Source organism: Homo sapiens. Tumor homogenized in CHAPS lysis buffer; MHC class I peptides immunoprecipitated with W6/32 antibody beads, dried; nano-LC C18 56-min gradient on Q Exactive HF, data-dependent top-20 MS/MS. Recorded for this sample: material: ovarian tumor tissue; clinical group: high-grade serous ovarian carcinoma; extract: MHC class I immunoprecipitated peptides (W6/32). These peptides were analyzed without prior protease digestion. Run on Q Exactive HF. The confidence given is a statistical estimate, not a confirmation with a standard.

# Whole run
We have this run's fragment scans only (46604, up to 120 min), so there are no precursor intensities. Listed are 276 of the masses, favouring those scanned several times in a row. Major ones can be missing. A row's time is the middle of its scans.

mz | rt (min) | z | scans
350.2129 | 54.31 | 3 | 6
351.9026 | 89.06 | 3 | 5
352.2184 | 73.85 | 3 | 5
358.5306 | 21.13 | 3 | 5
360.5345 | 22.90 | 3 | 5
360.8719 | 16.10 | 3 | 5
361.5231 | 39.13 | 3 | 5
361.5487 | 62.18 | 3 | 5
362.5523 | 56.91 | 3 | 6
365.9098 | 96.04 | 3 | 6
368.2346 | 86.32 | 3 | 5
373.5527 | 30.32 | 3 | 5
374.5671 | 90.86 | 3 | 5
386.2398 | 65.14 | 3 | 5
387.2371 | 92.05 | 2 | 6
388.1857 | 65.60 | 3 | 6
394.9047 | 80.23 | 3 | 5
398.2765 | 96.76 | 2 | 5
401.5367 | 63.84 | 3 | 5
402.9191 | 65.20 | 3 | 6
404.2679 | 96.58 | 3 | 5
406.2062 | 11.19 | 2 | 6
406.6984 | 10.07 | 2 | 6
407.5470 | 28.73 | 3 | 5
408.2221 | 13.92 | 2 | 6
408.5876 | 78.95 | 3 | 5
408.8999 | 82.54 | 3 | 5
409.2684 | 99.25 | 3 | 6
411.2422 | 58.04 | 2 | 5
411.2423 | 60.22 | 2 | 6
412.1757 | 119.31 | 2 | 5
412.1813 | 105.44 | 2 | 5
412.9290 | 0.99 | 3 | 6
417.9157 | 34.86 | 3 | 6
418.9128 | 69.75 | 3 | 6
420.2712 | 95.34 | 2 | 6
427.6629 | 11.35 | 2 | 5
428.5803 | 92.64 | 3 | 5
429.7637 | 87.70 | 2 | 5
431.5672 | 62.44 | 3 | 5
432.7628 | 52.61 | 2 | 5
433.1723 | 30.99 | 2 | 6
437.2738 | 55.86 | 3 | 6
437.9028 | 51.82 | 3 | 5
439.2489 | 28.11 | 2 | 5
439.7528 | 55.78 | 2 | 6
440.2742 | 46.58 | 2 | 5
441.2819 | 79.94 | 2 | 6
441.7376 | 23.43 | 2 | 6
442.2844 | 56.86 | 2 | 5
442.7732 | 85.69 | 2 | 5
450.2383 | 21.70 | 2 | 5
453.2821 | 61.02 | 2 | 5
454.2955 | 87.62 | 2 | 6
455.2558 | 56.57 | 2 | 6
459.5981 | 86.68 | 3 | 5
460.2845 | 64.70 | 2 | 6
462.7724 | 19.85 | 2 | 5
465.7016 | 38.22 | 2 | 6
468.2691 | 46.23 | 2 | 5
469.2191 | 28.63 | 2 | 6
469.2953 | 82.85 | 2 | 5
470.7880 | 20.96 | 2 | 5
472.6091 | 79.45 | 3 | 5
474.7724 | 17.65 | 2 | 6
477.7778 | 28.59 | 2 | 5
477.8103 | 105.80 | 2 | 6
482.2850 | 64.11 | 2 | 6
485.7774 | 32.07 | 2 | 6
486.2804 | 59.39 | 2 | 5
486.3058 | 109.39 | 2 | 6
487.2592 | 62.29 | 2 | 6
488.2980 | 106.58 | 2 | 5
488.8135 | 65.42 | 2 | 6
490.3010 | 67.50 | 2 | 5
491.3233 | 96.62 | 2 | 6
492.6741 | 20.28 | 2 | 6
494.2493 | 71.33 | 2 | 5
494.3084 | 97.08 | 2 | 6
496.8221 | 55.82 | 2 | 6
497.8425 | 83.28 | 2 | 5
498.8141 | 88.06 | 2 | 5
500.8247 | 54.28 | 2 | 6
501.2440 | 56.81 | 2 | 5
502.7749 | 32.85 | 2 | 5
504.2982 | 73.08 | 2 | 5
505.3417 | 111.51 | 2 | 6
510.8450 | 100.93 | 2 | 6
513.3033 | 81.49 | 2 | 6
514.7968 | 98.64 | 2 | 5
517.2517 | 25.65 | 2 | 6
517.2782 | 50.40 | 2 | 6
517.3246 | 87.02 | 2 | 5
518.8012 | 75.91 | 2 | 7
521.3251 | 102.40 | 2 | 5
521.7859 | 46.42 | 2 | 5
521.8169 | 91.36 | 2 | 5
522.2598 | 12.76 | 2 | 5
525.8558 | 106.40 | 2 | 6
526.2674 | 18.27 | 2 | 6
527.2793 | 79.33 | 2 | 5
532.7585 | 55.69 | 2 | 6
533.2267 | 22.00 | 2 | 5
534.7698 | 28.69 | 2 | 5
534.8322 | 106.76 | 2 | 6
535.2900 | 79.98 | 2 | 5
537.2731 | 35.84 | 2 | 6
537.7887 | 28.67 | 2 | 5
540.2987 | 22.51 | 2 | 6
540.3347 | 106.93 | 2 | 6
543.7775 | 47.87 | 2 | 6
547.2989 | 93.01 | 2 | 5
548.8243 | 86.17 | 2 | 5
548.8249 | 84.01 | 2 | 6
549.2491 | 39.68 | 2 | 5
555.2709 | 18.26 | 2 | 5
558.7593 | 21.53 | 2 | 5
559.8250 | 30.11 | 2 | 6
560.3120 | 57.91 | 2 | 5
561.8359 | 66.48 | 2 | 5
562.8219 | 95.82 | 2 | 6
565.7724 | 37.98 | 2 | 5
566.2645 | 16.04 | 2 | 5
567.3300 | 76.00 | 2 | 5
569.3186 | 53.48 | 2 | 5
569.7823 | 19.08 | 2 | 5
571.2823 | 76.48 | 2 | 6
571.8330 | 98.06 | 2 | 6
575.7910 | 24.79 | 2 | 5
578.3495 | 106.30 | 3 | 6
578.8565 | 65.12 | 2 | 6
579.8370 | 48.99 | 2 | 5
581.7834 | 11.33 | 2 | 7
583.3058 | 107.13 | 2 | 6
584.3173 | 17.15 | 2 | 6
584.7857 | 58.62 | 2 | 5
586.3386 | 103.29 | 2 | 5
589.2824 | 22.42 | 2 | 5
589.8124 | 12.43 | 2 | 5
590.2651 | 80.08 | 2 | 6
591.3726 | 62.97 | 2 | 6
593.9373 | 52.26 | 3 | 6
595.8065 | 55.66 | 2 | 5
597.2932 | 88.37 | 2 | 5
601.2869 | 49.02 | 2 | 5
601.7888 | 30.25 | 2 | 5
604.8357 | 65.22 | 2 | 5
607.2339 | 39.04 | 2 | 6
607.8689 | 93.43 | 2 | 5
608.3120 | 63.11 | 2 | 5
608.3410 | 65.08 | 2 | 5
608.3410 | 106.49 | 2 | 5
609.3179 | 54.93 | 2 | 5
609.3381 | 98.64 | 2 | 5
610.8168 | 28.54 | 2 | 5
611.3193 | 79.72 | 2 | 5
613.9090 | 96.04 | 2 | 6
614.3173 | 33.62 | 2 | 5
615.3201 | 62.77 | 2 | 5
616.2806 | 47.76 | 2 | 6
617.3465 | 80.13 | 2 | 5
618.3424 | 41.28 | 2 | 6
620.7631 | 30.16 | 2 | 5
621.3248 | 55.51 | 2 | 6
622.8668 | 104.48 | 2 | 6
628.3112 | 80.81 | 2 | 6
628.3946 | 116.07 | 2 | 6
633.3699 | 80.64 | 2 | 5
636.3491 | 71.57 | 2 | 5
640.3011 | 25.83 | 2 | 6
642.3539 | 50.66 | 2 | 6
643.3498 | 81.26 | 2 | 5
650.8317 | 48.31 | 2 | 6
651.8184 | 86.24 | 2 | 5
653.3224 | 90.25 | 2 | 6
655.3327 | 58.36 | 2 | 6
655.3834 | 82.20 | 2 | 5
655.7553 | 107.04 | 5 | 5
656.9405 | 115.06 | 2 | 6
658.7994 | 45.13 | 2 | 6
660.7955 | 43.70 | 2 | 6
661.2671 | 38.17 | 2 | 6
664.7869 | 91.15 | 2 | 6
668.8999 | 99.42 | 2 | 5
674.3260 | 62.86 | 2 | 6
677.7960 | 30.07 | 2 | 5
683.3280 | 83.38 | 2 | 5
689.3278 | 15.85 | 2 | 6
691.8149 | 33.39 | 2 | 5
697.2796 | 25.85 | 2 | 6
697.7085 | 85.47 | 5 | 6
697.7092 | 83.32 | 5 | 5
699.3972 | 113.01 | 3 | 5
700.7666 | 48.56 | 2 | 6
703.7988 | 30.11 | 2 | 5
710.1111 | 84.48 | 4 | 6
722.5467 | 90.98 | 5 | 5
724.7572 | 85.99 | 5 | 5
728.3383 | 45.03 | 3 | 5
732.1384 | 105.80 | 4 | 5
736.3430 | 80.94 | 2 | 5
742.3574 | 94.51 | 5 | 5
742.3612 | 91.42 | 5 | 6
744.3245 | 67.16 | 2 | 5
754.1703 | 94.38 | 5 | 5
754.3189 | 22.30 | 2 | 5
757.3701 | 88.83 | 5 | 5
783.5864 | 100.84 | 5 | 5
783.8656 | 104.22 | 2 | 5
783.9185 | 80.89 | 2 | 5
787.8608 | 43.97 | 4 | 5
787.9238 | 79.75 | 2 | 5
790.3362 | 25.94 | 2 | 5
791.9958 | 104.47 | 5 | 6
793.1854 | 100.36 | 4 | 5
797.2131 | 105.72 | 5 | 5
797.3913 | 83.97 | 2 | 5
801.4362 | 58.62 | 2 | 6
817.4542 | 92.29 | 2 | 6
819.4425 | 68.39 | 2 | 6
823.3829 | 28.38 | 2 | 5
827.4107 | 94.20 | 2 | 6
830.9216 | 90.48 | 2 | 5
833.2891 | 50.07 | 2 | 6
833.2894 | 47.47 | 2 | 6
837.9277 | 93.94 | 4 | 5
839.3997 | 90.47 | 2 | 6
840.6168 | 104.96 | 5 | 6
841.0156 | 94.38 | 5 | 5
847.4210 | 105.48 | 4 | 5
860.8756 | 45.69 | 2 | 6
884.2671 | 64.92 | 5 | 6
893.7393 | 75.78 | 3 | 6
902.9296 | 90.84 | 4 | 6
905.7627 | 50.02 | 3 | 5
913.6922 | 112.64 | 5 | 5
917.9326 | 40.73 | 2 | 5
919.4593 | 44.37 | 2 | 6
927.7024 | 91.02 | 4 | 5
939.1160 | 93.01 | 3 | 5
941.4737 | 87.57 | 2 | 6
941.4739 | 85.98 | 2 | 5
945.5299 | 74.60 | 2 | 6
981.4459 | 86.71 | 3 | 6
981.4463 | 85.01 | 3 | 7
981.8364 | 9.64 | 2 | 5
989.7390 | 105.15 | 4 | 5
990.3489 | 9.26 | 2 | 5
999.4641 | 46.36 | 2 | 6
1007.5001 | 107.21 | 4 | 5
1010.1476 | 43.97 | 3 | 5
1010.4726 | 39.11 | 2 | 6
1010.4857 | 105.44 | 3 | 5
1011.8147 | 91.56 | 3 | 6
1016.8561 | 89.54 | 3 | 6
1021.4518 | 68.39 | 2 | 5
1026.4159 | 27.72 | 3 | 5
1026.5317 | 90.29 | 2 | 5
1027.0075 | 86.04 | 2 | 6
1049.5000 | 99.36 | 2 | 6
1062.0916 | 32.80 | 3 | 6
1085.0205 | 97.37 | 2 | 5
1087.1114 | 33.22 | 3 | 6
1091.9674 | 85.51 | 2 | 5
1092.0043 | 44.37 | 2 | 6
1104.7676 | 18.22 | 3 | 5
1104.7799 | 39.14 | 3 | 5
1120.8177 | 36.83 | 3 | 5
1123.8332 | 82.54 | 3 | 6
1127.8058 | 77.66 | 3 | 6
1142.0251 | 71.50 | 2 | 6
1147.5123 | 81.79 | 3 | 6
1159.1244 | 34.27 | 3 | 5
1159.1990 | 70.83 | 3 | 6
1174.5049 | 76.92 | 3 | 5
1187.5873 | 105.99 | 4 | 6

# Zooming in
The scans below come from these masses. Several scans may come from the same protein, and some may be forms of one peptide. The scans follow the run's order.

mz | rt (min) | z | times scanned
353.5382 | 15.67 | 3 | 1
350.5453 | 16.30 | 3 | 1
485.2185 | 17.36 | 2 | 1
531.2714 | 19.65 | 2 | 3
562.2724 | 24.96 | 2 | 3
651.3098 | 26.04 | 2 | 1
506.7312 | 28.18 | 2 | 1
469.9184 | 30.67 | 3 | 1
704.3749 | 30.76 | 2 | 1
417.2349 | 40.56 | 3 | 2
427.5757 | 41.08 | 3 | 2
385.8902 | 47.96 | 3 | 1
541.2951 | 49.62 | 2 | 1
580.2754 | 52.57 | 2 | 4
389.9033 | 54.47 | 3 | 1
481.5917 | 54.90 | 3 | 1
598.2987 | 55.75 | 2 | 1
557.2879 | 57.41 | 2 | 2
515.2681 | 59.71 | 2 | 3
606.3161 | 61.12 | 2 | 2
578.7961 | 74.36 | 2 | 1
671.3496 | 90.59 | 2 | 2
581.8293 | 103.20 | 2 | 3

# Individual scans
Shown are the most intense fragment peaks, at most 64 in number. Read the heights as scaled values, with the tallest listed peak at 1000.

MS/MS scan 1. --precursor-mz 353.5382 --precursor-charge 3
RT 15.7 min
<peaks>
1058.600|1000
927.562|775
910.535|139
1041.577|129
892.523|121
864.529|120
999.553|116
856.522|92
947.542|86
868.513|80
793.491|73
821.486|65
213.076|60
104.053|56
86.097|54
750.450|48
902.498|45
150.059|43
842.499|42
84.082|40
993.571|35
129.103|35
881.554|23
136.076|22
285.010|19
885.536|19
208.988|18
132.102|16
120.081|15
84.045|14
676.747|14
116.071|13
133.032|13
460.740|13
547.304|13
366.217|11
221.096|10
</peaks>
Annotation: 84.045 is imm. Q-NH3 | 104.053 is imm. M | 150.059 is y1 | 221.096 is y2 | 547.304 is y5 | 750.450 is b6-NH3 | 821.486 is b7-NH3 | 892.523 is b8-NH3 | 902.498 is y8 | 1058.600 is precursor
Match: RAQRVRAAM (good, 90%)
From: Catenin beta-1 (CTNNB1, P35222)

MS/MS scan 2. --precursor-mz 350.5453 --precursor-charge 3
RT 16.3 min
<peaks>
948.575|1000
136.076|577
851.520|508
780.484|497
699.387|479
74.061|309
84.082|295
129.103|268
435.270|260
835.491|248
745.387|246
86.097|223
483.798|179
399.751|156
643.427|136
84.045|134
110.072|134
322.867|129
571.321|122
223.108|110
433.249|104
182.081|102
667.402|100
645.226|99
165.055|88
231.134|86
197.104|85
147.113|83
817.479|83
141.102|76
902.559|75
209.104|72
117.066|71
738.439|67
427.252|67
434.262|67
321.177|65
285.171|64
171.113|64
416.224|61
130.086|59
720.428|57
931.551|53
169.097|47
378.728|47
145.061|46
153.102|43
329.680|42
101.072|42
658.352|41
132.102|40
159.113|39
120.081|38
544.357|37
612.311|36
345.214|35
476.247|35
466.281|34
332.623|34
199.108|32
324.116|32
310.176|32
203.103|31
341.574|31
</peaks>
Annotation: 74.061 is a1 | 84.045 is imm. Q-NH3 | 84.082 is imm. K-NH3 | 86.097 is imm. L/I | 101.072 is imm. Q | 110.072 is imm. H | 132.102 is y1 | 171.113 is a2 | 199.108 is b2 | 466.281 is y8-NH3 2+ | 544.357 is y4 | 643.427 is y5 | 780.484 is y6 | 851.520 is y7 | 931.551 is y8-NH3 | 948.575 is y8
Match: TPAHVRKQL (firm, 99%)
From: Ribonuclease P protein subunit p38 (RPP38, P78345)
Apparently also in the isolation window: GSYSSHISSK/3 at m/z 351.50, with 145.061 is b2 | 147.113 is y1 | 321.177 is y3 | 434.262 is y4 | 571.321 is y5 | 658.352 is y6 | 745.387 is y7

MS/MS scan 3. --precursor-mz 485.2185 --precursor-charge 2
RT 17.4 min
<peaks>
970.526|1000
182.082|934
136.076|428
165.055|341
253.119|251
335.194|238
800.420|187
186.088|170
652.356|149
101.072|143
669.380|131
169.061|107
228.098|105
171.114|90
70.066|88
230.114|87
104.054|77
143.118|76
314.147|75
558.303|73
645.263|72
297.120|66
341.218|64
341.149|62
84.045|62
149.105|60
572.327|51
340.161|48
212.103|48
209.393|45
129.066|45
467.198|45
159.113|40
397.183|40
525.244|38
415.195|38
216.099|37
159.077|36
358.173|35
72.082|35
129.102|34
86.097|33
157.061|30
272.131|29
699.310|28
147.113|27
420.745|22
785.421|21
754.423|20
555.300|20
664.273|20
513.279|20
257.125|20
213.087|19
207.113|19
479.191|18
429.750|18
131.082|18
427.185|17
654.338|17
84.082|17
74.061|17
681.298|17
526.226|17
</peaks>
Annotation: 74.061 is imm. T | 84.045 is imm. Q-NH3 | 101.072 is imm. Q | 136.076 is imm. Y | 169.061 is b2-NH3 | 182.082 is y1 | 186.088 is b2 | 253.119 is y2 | 297.120 is b3-NH3 | 314.147 is b3 | 340.161 is internal QQT-H2O | 358.173 is internal QQT | 397.183 is b4-H2O | 415.195 is b4 | 427.185 is y4 | 525.244 is b5-H2O | 526.226 is b5-NH3 | 699.310 is b7-H2O
Match: GQQTQSSAY (firm, 99%)
From: YTH domain-containing family protein 1 (YTHDF1, Q9BYJ9)

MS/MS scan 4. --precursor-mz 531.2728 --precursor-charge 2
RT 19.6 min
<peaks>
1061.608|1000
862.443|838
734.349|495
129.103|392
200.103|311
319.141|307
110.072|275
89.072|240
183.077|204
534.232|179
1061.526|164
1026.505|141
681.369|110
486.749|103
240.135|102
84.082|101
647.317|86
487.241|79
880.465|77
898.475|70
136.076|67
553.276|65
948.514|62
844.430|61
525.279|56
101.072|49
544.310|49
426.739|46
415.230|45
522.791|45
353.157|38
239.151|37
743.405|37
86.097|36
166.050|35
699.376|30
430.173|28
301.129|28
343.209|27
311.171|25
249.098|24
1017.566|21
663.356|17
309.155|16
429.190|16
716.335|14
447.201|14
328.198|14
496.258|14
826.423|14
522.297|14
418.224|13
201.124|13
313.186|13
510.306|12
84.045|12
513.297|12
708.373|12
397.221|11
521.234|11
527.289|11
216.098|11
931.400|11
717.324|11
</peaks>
Annotation: 84.045 is imm. Q-NH3 | 84.082 is imm. K-NH3 | 86.097 is imm. L/I | 101.072 is imm. Q | 110.072 is imm. H | 136.076 is imm. Y | 183.077 is b2-NH3 | 200.103 is b2 | 201.124 is internal SI | 216.098 is internal SQ | 301.129 is y2-H2O | 311.171 is b3-NH3 | 319.141 is y2 | 328.198 is b3 | 353.157 is internal SQH | 397.221 is b4-H2O | 415.230 is b4 | 429.190 is y3-H2O | 430.173 is y3-NH3 | 447.201 is y3 | 486.749 is y8-H2O 2+ | 487.241 is y8-NH3 2+ | 510.306 is b5-H2O | 534.232 is y4 | 647.317 is y5 | 716.335 is y6-H2O | 717.324 is y6-NH3 | 734.349 is y6 | 743.405 is b7 | 844.430 is y7-H2O | 862.443 is y7 | 880.465 is b8
Match: AQKSISQHY (firm, 99%)
From: RNA polymerase II-associated factor 1 homolog (PAF1, Q8N7H5)

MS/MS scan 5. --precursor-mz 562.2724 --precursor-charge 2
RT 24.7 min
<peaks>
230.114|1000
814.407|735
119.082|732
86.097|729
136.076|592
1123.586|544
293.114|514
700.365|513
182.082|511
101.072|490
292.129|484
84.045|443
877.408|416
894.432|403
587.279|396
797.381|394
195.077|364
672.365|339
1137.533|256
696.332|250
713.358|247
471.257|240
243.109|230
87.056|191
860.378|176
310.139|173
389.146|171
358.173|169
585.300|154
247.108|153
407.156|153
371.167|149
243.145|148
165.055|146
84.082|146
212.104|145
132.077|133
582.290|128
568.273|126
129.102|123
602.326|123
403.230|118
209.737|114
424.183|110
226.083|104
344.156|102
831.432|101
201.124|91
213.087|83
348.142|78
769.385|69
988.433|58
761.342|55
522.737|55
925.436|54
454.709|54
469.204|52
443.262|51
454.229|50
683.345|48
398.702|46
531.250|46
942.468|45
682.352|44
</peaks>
Annotation: 84.045 is imm. Q-NH3 | 84.082 is imm. K-NH3 | 86.097 is imm. L/I | 87.056 is imm. N | 101.072 is imm. Q | 136.076 is imm. Y | 182.082 is y1 | 212.104 is b2-H2O | 213.087 is b2-NH3 | 230.114 is b2 | 243.109 is internal QN | 243.145 is internal NK | 292.129 is y2-H2O | 293.114 is y2-NH3 | 310.139 is y2 | 344.156 is b3 | 358.173 is internal NKD | 398.702 is b7-H2O 2+ | 407.156 is y3-NH3 | 424.183 is y3 | 471.257 is internal NKDI | 587.279 is b5 | 672.365 is a6 | 682.352 is b6-H2O | 700.365 is b6 | 797.381 is b7-NH3 | 814.407 is b7 | 877.408 is y7-NH3 | 894.432 is y7 | 925.436 is b8-NH3 | 942.468 is b8
Match: TQNKDINQY (firm, 99%)
From: Zinc finger MIZ domain-containing protein 1 (ZMIZ1, Q9ULJ6)

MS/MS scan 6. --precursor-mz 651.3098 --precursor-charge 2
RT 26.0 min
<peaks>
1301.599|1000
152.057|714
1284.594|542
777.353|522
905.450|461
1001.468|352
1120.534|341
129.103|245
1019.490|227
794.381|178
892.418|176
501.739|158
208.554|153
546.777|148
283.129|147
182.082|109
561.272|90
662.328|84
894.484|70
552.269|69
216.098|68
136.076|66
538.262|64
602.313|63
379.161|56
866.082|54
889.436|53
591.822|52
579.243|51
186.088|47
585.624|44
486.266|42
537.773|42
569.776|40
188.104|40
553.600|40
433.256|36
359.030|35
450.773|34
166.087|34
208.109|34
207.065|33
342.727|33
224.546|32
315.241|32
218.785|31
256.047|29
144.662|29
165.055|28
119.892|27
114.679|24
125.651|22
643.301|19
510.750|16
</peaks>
Annotation: 136.076 is imm. Y | 182.082 is y1 | 283.129 is y2 | 379.161 is y3-H2O | 433.256 is b3 | 501.739 is b8-NH3 2+ | 662.328 is b5 | 777.353 is b6 | 905.450 is b7 | 1019.490 is b8 | 1120.534 is b9
Match: RIYNDDKNTY (firm, 99%)
From: Splicing factor 3B subunit 1 (SF3B1, O75533)

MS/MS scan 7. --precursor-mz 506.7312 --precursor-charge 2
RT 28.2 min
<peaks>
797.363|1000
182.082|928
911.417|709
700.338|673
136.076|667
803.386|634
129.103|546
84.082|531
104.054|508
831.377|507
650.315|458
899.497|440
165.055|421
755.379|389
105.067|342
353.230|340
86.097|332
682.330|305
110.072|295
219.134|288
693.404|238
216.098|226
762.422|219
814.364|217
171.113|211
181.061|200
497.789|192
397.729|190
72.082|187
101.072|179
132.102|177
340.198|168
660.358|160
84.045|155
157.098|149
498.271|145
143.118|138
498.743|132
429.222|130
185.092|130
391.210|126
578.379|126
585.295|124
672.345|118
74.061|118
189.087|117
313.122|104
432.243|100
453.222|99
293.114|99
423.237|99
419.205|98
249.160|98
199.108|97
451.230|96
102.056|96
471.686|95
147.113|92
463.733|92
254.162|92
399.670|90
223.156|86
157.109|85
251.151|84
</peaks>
Annotation: 84.045 is imm. Q-NH3 | 101.072 is imm. Q | 104.054 is imm. M | 136.076 is imm. Y | 182.082 is y1 | 216.098 is b2 | 313.122 is y2 | 429.222 is b4 | 672.345 is a7 | 682.330 is b7-H2O | 700.338 is b7 | 797.363 is y7 | 803.386 is a8 | 831.377 is b8
Match: SQGRPSSMY (firm, 99%)
From: Regulator of nonsense transcripts 1 (UPF1, Q92900)
Apparently also in the isolation window: RPVPKDTSL/2 at m/z 506.79, with 132.102 is y1 | 219.134 is y2 | 254.162 is b2 | 353.230 is b3 | 578.379 is b5 | 660.358 is y6 | 693.404 is b6

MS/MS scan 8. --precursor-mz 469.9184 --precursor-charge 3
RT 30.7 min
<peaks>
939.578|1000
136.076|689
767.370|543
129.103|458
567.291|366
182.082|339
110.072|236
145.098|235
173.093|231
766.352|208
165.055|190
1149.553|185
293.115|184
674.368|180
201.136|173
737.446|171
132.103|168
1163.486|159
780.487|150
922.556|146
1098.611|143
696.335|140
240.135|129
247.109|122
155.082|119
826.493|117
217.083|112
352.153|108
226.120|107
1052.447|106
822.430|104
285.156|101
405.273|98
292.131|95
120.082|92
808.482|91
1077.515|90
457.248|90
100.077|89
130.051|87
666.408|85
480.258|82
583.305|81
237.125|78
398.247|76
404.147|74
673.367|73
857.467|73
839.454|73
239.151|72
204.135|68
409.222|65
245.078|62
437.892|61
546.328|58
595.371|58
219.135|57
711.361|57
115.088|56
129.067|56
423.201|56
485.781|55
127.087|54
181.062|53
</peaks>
Annotation: 110.072 is imm. H | 120.082 is imm. F | 136.076 is imm. Y | 182.082 is y1 | 237.125 is b4-H2O 2+ | 239.151 is b2-H2O | 240.135 is b2-NH3 | 292.131 is y2-H2O | 293.115 is y2-NH3 | 485.781 is b8 2+ | 567.291 is y9-H2O 2+ | 839.454 is b7-H2O | 857.467 is b7 | 1098.611 is b9
Match: KQFSTKHIQQY (good, 90%)
From: Schlafen family member 13 (SLFN13, Q68D06)
Apparently also in the isolation window: NPRVKAAAL/2 at m/z 470.29, with 132.103 is y1 | 595.371 is b5 | 666.408 is b6 | 737.446 is b7 | 808.482 is b8

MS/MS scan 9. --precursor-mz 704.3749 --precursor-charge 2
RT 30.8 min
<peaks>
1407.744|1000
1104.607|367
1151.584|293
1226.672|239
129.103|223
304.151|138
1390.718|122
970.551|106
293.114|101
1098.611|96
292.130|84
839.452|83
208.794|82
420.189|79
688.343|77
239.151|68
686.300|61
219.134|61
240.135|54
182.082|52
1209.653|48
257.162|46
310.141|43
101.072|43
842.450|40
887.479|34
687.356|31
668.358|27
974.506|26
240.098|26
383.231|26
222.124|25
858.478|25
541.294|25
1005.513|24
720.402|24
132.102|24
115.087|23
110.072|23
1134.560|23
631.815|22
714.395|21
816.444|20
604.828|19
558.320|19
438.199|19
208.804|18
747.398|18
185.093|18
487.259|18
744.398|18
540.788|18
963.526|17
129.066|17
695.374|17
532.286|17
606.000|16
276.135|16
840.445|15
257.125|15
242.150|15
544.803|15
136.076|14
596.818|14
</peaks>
Annotation: 101.072 is imm. Q | 110.072 is imm. H | 136.076 is imm. Y | 182.082 is y1 | 239.151 is b2-H2O | 240.135 is b2-NH3 | 257.162 is b2 | 292.130 is y2-H2O | 293.114 is y2-NH3 | 310.141 is y2 | 420.189 is y3-H2O | 438.199 is y3 | 541.294 is b9-NH3 2+ | 604.828 is b10-H2O 2+ | 631.815 is y10-NH3 2+ | 688.343 is y5 | 695.374 is precursor-H2O 2+ | 720.402 is b6 | 816.444 is y6 | 839.452 is b7-H2O | 840.445 is b7-NH3 | 970.551 is b8 | 1098.611 is b9 | 1134.560 is y9-NH3 | 1151.584 is y9 | 1209.653 is b10-NH3 | 1226.672 is b10 | 1407.744 is precursor
Match: KQFSTKHIQQY (firm, 99%)
From: Schlafen family member 13 (SLFN13, Q68D06)

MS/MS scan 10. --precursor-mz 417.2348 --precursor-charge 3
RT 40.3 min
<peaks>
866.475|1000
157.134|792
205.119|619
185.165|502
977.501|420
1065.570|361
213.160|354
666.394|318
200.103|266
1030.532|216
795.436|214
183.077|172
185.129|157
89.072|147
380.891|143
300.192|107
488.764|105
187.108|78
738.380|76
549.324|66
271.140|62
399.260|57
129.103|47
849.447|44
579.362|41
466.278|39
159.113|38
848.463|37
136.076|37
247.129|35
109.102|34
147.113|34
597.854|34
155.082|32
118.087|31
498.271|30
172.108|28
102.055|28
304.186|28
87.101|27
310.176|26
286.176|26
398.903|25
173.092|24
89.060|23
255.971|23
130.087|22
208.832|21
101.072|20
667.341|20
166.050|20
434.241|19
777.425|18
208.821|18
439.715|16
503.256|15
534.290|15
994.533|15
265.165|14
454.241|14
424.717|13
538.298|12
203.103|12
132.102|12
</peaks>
Annotation: 101.072 is imm. Q | 102.055 is imm. E | 129.103 is y1-H2O | 130.087 is y1-NH3 | 136.076 is imm. Y | 147.113 is y1 | 157.134 is a2 | 172.108 is internal AQ-CO | 185.129 is b2 | 200.103 is internal AQ | 271.140 is internal AQA | 310.176 is y2 | 466.278 is y3 | 488.764 is y8-H2O 2+ | 579.362 is y4 | 666.394 is y5 | 777.425 is y6-H2O | 795.436 is y6 | 848.463 is y7-H2O | 849.447 is y7-NH3 | 866.475 is y7 | 977.501 is y8-NH3 | 994.533 is y8 | 1065.570 is y9
Match: AIAQAESLRYK (firm, 99%)
From: Small ribosomal subunit protein uS3 (RPS3, P23396)

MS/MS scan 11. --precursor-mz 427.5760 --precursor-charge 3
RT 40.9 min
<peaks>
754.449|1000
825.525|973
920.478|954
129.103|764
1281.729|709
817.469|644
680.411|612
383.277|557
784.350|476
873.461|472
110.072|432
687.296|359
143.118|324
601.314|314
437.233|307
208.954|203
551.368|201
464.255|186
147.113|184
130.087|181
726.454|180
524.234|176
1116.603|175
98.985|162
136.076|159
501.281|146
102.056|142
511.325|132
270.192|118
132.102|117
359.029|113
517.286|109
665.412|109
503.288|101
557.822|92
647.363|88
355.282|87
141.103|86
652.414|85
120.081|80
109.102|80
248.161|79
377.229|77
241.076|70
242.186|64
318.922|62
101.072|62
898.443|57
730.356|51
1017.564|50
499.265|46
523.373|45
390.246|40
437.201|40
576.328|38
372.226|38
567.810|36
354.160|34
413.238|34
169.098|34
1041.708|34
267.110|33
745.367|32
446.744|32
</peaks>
Annotation: 102.056 is imm. E | 110.072 is imm. H | 129.103 is y1-H2O | 130.087 is y1-NH3 | 141.103 is internal PA-CO | 147.113 is y1 | 169.098 is internal PA | 241.076 is internal HC | 248.161 is y2 | 267.110 is internal EH | 270.192 is b2 | 354.160 is internal HCI | 355.282 is a3 | 383.277 is b3 | 464.255 is y4 | 517.286 is b9 2+ | 523.373 is a5 | 551.368 is b5 | 567.810 is b10 2+ | 601.314 is y5 | 652.414 is a6 | 680.411 is b6 | 730.356 is y6 | 817.469 is b7 | 898.443 is y8 | 920.478 is b8 | 1116.603 is b10-H2O
Match: RLLPAEHCITK (firm, 99%)
From: Zinc finger MIZ domain-containing protein 1 (ZMIZ1, Q9ULJ6) (or a close relative)

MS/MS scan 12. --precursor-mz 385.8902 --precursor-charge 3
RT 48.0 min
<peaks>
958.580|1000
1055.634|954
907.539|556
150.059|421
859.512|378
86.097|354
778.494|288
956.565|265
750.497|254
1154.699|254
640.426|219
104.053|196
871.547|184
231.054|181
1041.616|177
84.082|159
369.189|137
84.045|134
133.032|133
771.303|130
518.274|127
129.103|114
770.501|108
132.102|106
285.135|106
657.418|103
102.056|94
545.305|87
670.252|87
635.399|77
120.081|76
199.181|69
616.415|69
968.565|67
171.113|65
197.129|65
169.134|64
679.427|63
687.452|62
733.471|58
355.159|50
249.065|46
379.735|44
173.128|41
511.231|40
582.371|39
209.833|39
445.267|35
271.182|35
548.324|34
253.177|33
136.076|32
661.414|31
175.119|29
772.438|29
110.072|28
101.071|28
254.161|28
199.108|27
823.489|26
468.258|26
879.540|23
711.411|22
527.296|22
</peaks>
Annotation: 84.045 is imm. E-H2O | 84.082 is imm. K-NH3 | 102.056 is imm. E | 104.053 is imm. M | 150.059 is y1 | 445.267 is b8-H2O 2+ | 582.371 is b5 | 661.414 is b6-H2O | 679.427 is b6 | 750.497 is a7 | 778.494 is b7 | 879.540 is a8 | 907.539 is b8
Match: KPRVTPVEVM (firm, 99%)
From: RNA polymerase II-associated factor 1 homolog (PAF1, Q8N7H5)
Apparently also in the isolation window: RPDVAKRLSL/3 at m/z 385.57, with 132.102 is y1 | 254.161 is b2 | 369.189 is b3 | 468.258 is b4 | 616.415 is y5 | 687.452 is y6 | 823.489 is b7

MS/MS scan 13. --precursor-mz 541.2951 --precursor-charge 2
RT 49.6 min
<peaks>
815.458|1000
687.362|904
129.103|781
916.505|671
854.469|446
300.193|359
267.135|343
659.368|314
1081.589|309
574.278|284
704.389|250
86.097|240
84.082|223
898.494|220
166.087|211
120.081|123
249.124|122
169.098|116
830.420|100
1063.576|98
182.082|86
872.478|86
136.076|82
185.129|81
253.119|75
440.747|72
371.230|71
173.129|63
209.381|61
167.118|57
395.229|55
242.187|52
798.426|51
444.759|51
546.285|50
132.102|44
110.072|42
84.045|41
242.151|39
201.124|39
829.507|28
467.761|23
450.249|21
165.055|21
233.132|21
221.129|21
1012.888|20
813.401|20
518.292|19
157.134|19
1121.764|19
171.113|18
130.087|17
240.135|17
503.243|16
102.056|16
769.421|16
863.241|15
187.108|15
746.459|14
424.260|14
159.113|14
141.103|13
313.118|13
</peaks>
Annotation: 84.045 is imm. Q-NH3 | 84.082 is imm. K-NH3 | 86.097 is imm. L/I | 120.081 is imm. F | 157.134 is internal AL-CO | 166.087 is y1 | 185.129 is internal AL | 242.187 is internal LK | 249.124 is y2-H2O | 267.135 is y2 | 395.229 is y3 | 503.243 is b4 | 546.285 is a5 | 574.278 is b5 | 659.368 is a6 | 687.362 is b6 | 798.426 is b7-NH3 | 815.458 is b7 | 898.494 is b8-H2O | 916.505 is b8 | 1081.589 is precursor
Match: RMQSALKTF (firm, 99%)
From: Regulator of nonsense transcripts 1 (UPF1, Q92900)

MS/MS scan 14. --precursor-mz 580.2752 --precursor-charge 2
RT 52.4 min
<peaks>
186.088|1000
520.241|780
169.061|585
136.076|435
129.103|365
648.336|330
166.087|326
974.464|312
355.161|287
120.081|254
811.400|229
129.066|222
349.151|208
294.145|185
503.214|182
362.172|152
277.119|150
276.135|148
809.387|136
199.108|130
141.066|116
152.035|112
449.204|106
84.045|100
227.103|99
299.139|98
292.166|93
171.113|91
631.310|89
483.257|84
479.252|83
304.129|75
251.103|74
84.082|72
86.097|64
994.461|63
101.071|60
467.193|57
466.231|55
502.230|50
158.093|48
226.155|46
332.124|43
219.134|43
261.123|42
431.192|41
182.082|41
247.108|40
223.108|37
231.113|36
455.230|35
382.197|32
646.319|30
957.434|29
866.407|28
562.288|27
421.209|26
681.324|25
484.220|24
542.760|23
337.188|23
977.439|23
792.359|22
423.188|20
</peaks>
Annotation: 84.045 is imm. E-H2O | 84.082 is imm. K-NH3 | 101.071 is imm. Q | 120.081 is imm. F | 136.076 is imm. Y | 158.093 is a2 | 166.087 is y1 | 169.061 is b2-NH3 | 186.088 is b2 | 199.108 is internal PE-CO | 226.155 is internal KP | 227.103 is internal PE | 276.135 is y2-H2O | 277.119 is y2-NH3 | 292.166 is internal YK | 294.145 is y2 | 332.124 is b3-NH3 | 349.151 is b3 | 355.161 is internal PEQ | 423.188 is y3 | 455.230 is internal YYK | 483.257 is internal KPEQ | 502.230 is y4-H2O | 503.214 is y4-NH3 | 520.241 is y4 | 542.760 is y8-H2O 2+ | 631.310 is y5-NH3 | 648.336 is y5 | 811.400 is y6 | 866.407 is b7 | 957.434 is y7-NH3 | 974.464 is y7 | 977.439 is b8-NH3 | 994.461 is b8
Match: GQYYKPEQF (firm, 99%)
From: Zinc finger MIZ domain-containing protein 1 (ZMIZ1, Q9ULJ6)

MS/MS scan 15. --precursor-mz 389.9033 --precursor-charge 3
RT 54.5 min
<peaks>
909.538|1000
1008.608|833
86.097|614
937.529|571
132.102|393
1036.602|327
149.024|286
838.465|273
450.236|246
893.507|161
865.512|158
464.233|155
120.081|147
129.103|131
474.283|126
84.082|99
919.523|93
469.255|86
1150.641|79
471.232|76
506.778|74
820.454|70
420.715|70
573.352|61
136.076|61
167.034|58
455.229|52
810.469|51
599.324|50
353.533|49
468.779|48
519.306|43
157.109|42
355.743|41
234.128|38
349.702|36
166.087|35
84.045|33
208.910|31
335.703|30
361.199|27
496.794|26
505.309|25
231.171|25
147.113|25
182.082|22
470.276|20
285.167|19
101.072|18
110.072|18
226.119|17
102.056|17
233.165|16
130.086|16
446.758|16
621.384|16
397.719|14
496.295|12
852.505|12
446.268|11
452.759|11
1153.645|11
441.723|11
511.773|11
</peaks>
Annotation: 86.097 is imm. L/I | 132.102 is y1 | 231.171 is y2 | 464.233 is b5-H2O | 810.469 is a8 | 820.454 is b8-H2O | 838.465 is b8 | 909.538 is a9 | 919.523 is b9-H2O | 937.529 is b9 | 1008.608 is a10 | 1036.602 is b10
Match: RPGGNRVTVVL (good, 90%)
From: Adenylosuccinate synthetase isozyme 2 (ADSS2, P30520)

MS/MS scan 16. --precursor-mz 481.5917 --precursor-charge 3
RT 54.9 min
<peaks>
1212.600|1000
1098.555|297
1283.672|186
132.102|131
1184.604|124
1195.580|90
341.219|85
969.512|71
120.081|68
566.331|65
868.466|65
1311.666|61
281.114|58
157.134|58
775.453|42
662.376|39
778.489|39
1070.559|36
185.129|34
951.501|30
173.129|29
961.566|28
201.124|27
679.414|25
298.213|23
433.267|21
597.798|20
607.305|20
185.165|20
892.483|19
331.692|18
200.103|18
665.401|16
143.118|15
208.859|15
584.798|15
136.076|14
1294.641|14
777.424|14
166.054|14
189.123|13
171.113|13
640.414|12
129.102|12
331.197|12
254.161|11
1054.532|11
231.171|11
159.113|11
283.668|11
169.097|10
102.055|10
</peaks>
Annotation: 102.055 is imm. E | 132.102 is y1 | 173.129 is internal SL-CO | 201.124 is internal SL | 231.171 is y2 | 254.161 is b2 | 597.798 is b10-H2O 2+ | 868.466 is b7 | 951.501 is b8-H2O | 969.512 is b8 | 1070.559 is a9 | 1098.555 is b9 | 1184.604 is a10 | 1195.580 is b10-NH3 | 1212.600 is b10 | 1283.672 is a11 | 1294.641 is b11-NH3 | 1311.666 is b11
Match: RPRESLETENVL (firm, 99%)
From: DNA endonuclease RBBP8 (RBBP8, Q99708)

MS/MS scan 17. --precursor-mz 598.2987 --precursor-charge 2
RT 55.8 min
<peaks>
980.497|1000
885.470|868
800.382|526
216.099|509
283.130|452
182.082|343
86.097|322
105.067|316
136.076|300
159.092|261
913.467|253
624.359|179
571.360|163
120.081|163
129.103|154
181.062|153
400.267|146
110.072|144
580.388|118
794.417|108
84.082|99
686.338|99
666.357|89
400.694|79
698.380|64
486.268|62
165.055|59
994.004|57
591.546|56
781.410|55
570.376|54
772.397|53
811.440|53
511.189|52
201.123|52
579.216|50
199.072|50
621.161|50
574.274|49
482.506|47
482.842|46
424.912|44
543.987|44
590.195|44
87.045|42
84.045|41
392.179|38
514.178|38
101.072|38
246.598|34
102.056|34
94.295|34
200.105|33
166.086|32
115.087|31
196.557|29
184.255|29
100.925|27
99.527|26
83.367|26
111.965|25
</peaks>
Annotation: 84.045 is imm. Q-NH3 | 86.097 is imm. L/I | 101.072 is imm. Q | 136.076 is imm. Y | 159.092 is imm. W | 182.082 is y1 | 199.072 is b2-NH3 | 216.099 is b2 | 283.130 is y2 | 392.179 is b6-NH3 2+ | 400.694 is b6 2+ | 666.357 is y5 | 686.338 is b5 | 794.417 is y6 | 800.382 is b6 | 885.470 is a7 | 913.467 is b7 | 980.497 is y7
Match: SQWQRNITY (firm, 99%)
From: Cathepsin S (CTSS, P25774)

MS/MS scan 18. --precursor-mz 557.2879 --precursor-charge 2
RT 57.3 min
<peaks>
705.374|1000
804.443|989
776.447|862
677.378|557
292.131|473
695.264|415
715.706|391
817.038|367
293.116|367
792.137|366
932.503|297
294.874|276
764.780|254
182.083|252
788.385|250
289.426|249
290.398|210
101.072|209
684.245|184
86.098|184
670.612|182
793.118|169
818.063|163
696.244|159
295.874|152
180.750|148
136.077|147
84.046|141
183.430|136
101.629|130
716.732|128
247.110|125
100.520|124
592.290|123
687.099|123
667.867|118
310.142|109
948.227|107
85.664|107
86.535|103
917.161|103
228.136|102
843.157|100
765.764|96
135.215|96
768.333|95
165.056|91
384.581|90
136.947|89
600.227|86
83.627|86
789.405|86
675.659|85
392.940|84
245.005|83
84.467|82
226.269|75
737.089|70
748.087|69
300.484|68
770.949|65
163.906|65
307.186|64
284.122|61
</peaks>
Annotation: 84.046 is imm. Q-NH3 | 86.098 is imm. L/I | 101.072 is imm. Q | 136.077 is imm. Y | 182.083 is y1 | 292.131 is y2-H2O | 293.116 is y2-NH3 | 310.142 is y2 | 592.290 is b5 | 677.378 is a6 | 705.374 is b6 | 776.447 is a7 | 804.443 is b7 | 932.503 is b8
Match: GQRSYLVQY (firm, 99%)
From: Regulator of nonsense transcripts 1 (UPF1, Q92900)

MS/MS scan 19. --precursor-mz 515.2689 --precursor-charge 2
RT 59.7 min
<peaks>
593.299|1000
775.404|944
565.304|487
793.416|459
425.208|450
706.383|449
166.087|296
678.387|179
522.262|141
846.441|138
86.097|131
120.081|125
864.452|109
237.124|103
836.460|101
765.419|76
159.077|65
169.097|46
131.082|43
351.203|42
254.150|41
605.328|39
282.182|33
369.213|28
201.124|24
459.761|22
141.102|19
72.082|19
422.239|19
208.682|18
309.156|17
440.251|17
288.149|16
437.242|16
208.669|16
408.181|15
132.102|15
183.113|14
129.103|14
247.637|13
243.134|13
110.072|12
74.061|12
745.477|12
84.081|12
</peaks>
Annotation: 86.097 is imm. L/I | 110.072 is imm. H | 120.081 is imm. F | 131.082 is internal SA-CO | 141.102 is internal PA-CO | 159.077 is internal SA | 166.087 is y1 | 169.097 is internal PA | 183.113 is internal LS-H2O | 201.124 is internal LS | 237.124 is y2 | 282.182 is internal PAL | 288.149 is b2 | 369.213 is internal PALS | 408.181 is b3-NH3 | 425.208 is b3 | 437.242 is y4 | 440.251 is internal PALSA | 522.262 is b4 | 565.304 is a5 | 593.299 is b5 | 605.328 is y6 | 678.387 is a6 | 706.383 is b6 | 765.419 is a7 | 775.404 is b7-H2O | 793.416 is b7 | 836.460 is a8 | 846.441 is b8-H2O | 864.452 is b8
Match: RMHPALSAF (firm, 99%)
From: Regulator of nonsense transcripts 1 (UPF1, Q92900)

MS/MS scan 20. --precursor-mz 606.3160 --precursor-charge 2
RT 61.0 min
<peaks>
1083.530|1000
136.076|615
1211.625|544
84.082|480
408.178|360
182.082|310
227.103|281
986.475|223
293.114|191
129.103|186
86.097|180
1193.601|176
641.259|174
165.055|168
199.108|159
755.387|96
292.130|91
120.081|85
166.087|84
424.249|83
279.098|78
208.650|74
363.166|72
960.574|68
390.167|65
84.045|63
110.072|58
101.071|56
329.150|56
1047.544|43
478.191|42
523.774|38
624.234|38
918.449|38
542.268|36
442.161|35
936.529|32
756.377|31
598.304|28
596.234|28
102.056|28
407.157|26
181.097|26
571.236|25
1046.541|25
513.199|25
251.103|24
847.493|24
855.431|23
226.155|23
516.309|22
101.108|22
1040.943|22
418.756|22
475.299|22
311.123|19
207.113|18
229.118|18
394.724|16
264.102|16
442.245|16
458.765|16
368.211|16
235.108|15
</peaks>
Annotation: 84.082 is imm. K-NH3 | 101.108 is a1 | 120.081 is imm. F | 136.076 is imm. Y | 166.087 is y1 | 226.155 is b2 | 329.150 is y2 | 442.245 is b8 2+ | 523.774 is b9 2+ | 542.268 is y9 2+ | 756.377 is y6 | 855.431 is y7 | 986.475 is y8 | 1046.541 is b9 | 1083.530 is y9 | 1211.625 is precursor
Match: KPMVRDGVYF (firm, 99%)
From: Adenylosuccinate synthetase isozyme 2 (ADSS2, P30520)

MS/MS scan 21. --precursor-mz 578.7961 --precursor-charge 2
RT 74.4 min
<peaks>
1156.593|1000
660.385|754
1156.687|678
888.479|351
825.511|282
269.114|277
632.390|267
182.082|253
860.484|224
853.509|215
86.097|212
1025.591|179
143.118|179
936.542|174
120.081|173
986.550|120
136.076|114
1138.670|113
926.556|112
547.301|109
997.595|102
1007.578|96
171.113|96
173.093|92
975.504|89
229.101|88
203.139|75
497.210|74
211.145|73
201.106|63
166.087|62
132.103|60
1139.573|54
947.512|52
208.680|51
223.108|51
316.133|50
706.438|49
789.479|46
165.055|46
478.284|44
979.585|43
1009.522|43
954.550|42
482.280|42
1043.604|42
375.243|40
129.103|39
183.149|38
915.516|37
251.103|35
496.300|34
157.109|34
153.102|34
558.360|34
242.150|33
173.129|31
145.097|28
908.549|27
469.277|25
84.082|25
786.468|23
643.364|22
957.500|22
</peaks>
Annotation: 86.097 is imm. L/I | 136.076 is imm. Y | 182.082 is y1 | 251.103 is y2-H2O | 269.114 is y2 | 316.133 is internal PMS | 497.210 is y4 | 547.301 is b4 | 632.390 is a5 | 643.364 is b5-NH3 | 660.385 is b5 | 860.484 is a7 | 888.479 is b7 | 947.512 is a8 | 957.500 is b8-H2O | 975.504 is b8 | 1156.593 is precursor
Match: RQVYLPMSY (firm, 99%)
From: Lanosterol synthase (LSS, P48449)
Apparently also in the isolation window: RPNKPLFTAL/2 at m/z 578.85, with 132.103 is y1 | 203.139 is y2 | 496.300 is b4 | 706.438 is b6 | 853.509 is b7 | 954.550 is b8 | 1025.591 is b9

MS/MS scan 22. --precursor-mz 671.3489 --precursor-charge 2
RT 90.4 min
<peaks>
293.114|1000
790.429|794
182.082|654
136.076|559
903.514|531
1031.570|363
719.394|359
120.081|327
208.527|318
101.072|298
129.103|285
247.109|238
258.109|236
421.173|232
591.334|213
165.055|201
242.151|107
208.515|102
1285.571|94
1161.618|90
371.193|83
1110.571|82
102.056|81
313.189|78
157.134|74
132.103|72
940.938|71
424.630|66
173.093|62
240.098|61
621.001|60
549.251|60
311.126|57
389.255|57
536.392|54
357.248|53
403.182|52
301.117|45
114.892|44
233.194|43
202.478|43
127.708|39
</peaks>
Annotation: 101.072 is imm. Q | 102.056 is imm. E | 120.081 is imm. F | 136.076 is imm. Y | 182.082 is y1 | 240.098 is internal QE-H2O | 242.151 is internal LQ | 258.109 is internal QE | 293.114 is y2-H2O | 311.126 is y2 | 313.189 is internal QAL | 371.193 is internal LQE | 389.255 is b3 | 421.173 is y3-H2O | 591.334 is b5 | 719.394 is b6 | 790.429 is b7 | 903.514 is b8 | 1031.570 is b9
Match: KLFMAQALQEY (firm, 99%)
From: Eukaryotic translation initiation factor 3 subunit H (EIF3H, O15372)

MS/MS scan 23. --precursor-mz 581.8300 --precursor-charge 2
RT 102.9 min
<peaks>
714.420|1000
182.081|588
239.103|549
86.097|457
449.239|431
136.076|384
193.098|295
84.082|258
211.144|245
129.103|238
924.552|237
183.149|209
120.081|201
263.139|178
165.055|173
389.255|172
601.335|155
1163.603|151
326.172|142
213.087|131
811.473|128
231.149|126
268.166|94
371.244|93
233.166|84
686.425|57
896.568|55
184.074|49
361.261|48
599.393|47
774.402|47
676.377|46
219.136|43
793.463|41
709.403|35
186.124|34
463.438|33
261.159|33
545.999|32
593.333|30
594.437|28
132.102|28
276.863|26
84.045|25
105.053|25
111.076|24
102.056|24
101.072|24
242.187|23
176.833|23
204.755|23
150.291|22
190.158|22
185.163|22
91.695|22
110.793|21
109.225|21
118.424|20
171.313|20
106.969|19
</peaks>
Annotation: 84.082 is imm. K-NH3 | 86.097 is imm. L/I | 120.081 is imm. F | 136.076 is imm. Y | 182.081 is y1 | 183.149 is internal IP-CO | 211.144 is internal IP | 213.087 is internal PD | 233.166 is internal LF-CO | 239.103 is y2 | 242.187 is b2 | 261.159 is internal LF | 268.166 is internal PIG | 326.172 is internal PDI | 361.261 is a3 | 371.244 is b3-H2O | 389.255 is b3 | 449.239 is y4 | 593.333 is internal PDIPIG | 601.335 is b5 | 686.425 is a6 | 714.420 is b6 | 774.402 is y7 | 793.463 is b7-H2O | 811.473 is b7 | 896.568 is a8 | 924.552 is b8
Match: KLFPDIPIGY (firm, 99%)
From: N-acetylneuraminate-9-phosphate synthase (NANS, Q9NR45)

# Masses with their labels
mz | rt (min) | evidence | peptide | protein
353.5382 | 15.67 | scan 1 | RAQRVRAAM | CTNNB1
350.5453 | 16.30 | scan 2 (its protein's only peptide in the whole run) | TPAHVRKQL | RPP38 (rests on one peptide)
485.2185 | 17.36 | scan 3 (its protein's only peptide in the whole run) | GQQTQSSAY | YTHDF1 (rests on one peptide)
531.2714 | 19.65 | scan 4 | AQKSISQHY | PAF1
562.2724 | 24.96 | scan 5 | TQNKDINQY | ZMIZ1
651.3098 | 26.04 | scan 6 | RIYNDDKNTY | SF3B1
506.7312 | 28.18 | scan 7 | SQGRPSSMY | UPF1
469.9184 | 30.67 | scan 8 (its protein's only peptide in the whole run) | KQFSTKHIQQY | SLFN13 (rests on one peptide)
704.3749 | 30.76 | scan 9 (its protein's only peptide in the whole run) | KQFSTKHIQQY | SLFN13 (rests on one peptide)
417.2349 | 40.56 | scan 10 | AIAQAESLRYK | RPS3
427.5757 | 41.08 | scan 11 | RLLPAEHCITK | ZMIZ1 (or a close relative)
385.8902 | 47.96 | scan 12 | KPRVTPVEVM | PAF1
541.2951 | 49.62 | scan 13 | RMQSALKTF | UPF1
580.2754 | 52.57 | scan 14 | GQYYKPEQF | ZMIZ1
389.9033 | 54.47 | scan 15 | RPGGNRVTVVL | ADSS2
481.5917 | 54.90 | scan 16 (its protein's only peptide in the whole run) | RPRESLETENVL | RBBP8 (rests on one peptide)
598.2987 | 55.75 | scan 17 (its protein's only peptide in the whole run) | SQWQRNITY | CTSS (rests on one peptide)
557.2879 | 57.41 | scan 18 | GQRSYLVQY | UPF1
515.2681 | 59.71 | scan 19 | RMHPALSAF | UPF1
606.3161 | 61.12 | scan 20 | KPMVRDGVYF | ADSS2
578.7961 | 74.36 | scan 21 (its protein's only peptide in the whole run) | RQVYLPMSY | LSS (rests on one peptide)
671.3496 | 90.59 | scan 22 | KLFMAQALQEY | EIF3H
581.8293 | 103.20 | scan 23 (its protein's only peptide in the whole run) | KLFPDIPIGY | NANS (rests on one peptide)

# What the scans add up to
- Scans 4 and 12: 2 peptides of RNA polymerase II-associated factor 1 homolog (PAF1, Q8N7H5). These scans cover residues 186-194 and 196-205 of its 531 residues.
- Scans 5, 11 and 14: 3 peptides of Zinc finger MIZ domain-containing protein 1 (ZMIZ1, Q9ULJ6). These scans cover residues 309-317, 467-475 and 698-708 of its 1067 residues. 1 of the peptides could also come from a close relative.
- Scans 7, 13, 18 and 19: 4 peptides of Regulator of nonsense transcripts 1 (UPF1, Q92900). These scans cover residues 433-441, 714-722, 809-817 and 962-970 of its 1129 residues.
- Scans 15 and 20: 2 peptides of Adenylosuccinate synthetase isozyme 2 (ADSS2, P30520). These scans cover residues 24-34 and 228-237 of its 456 residues.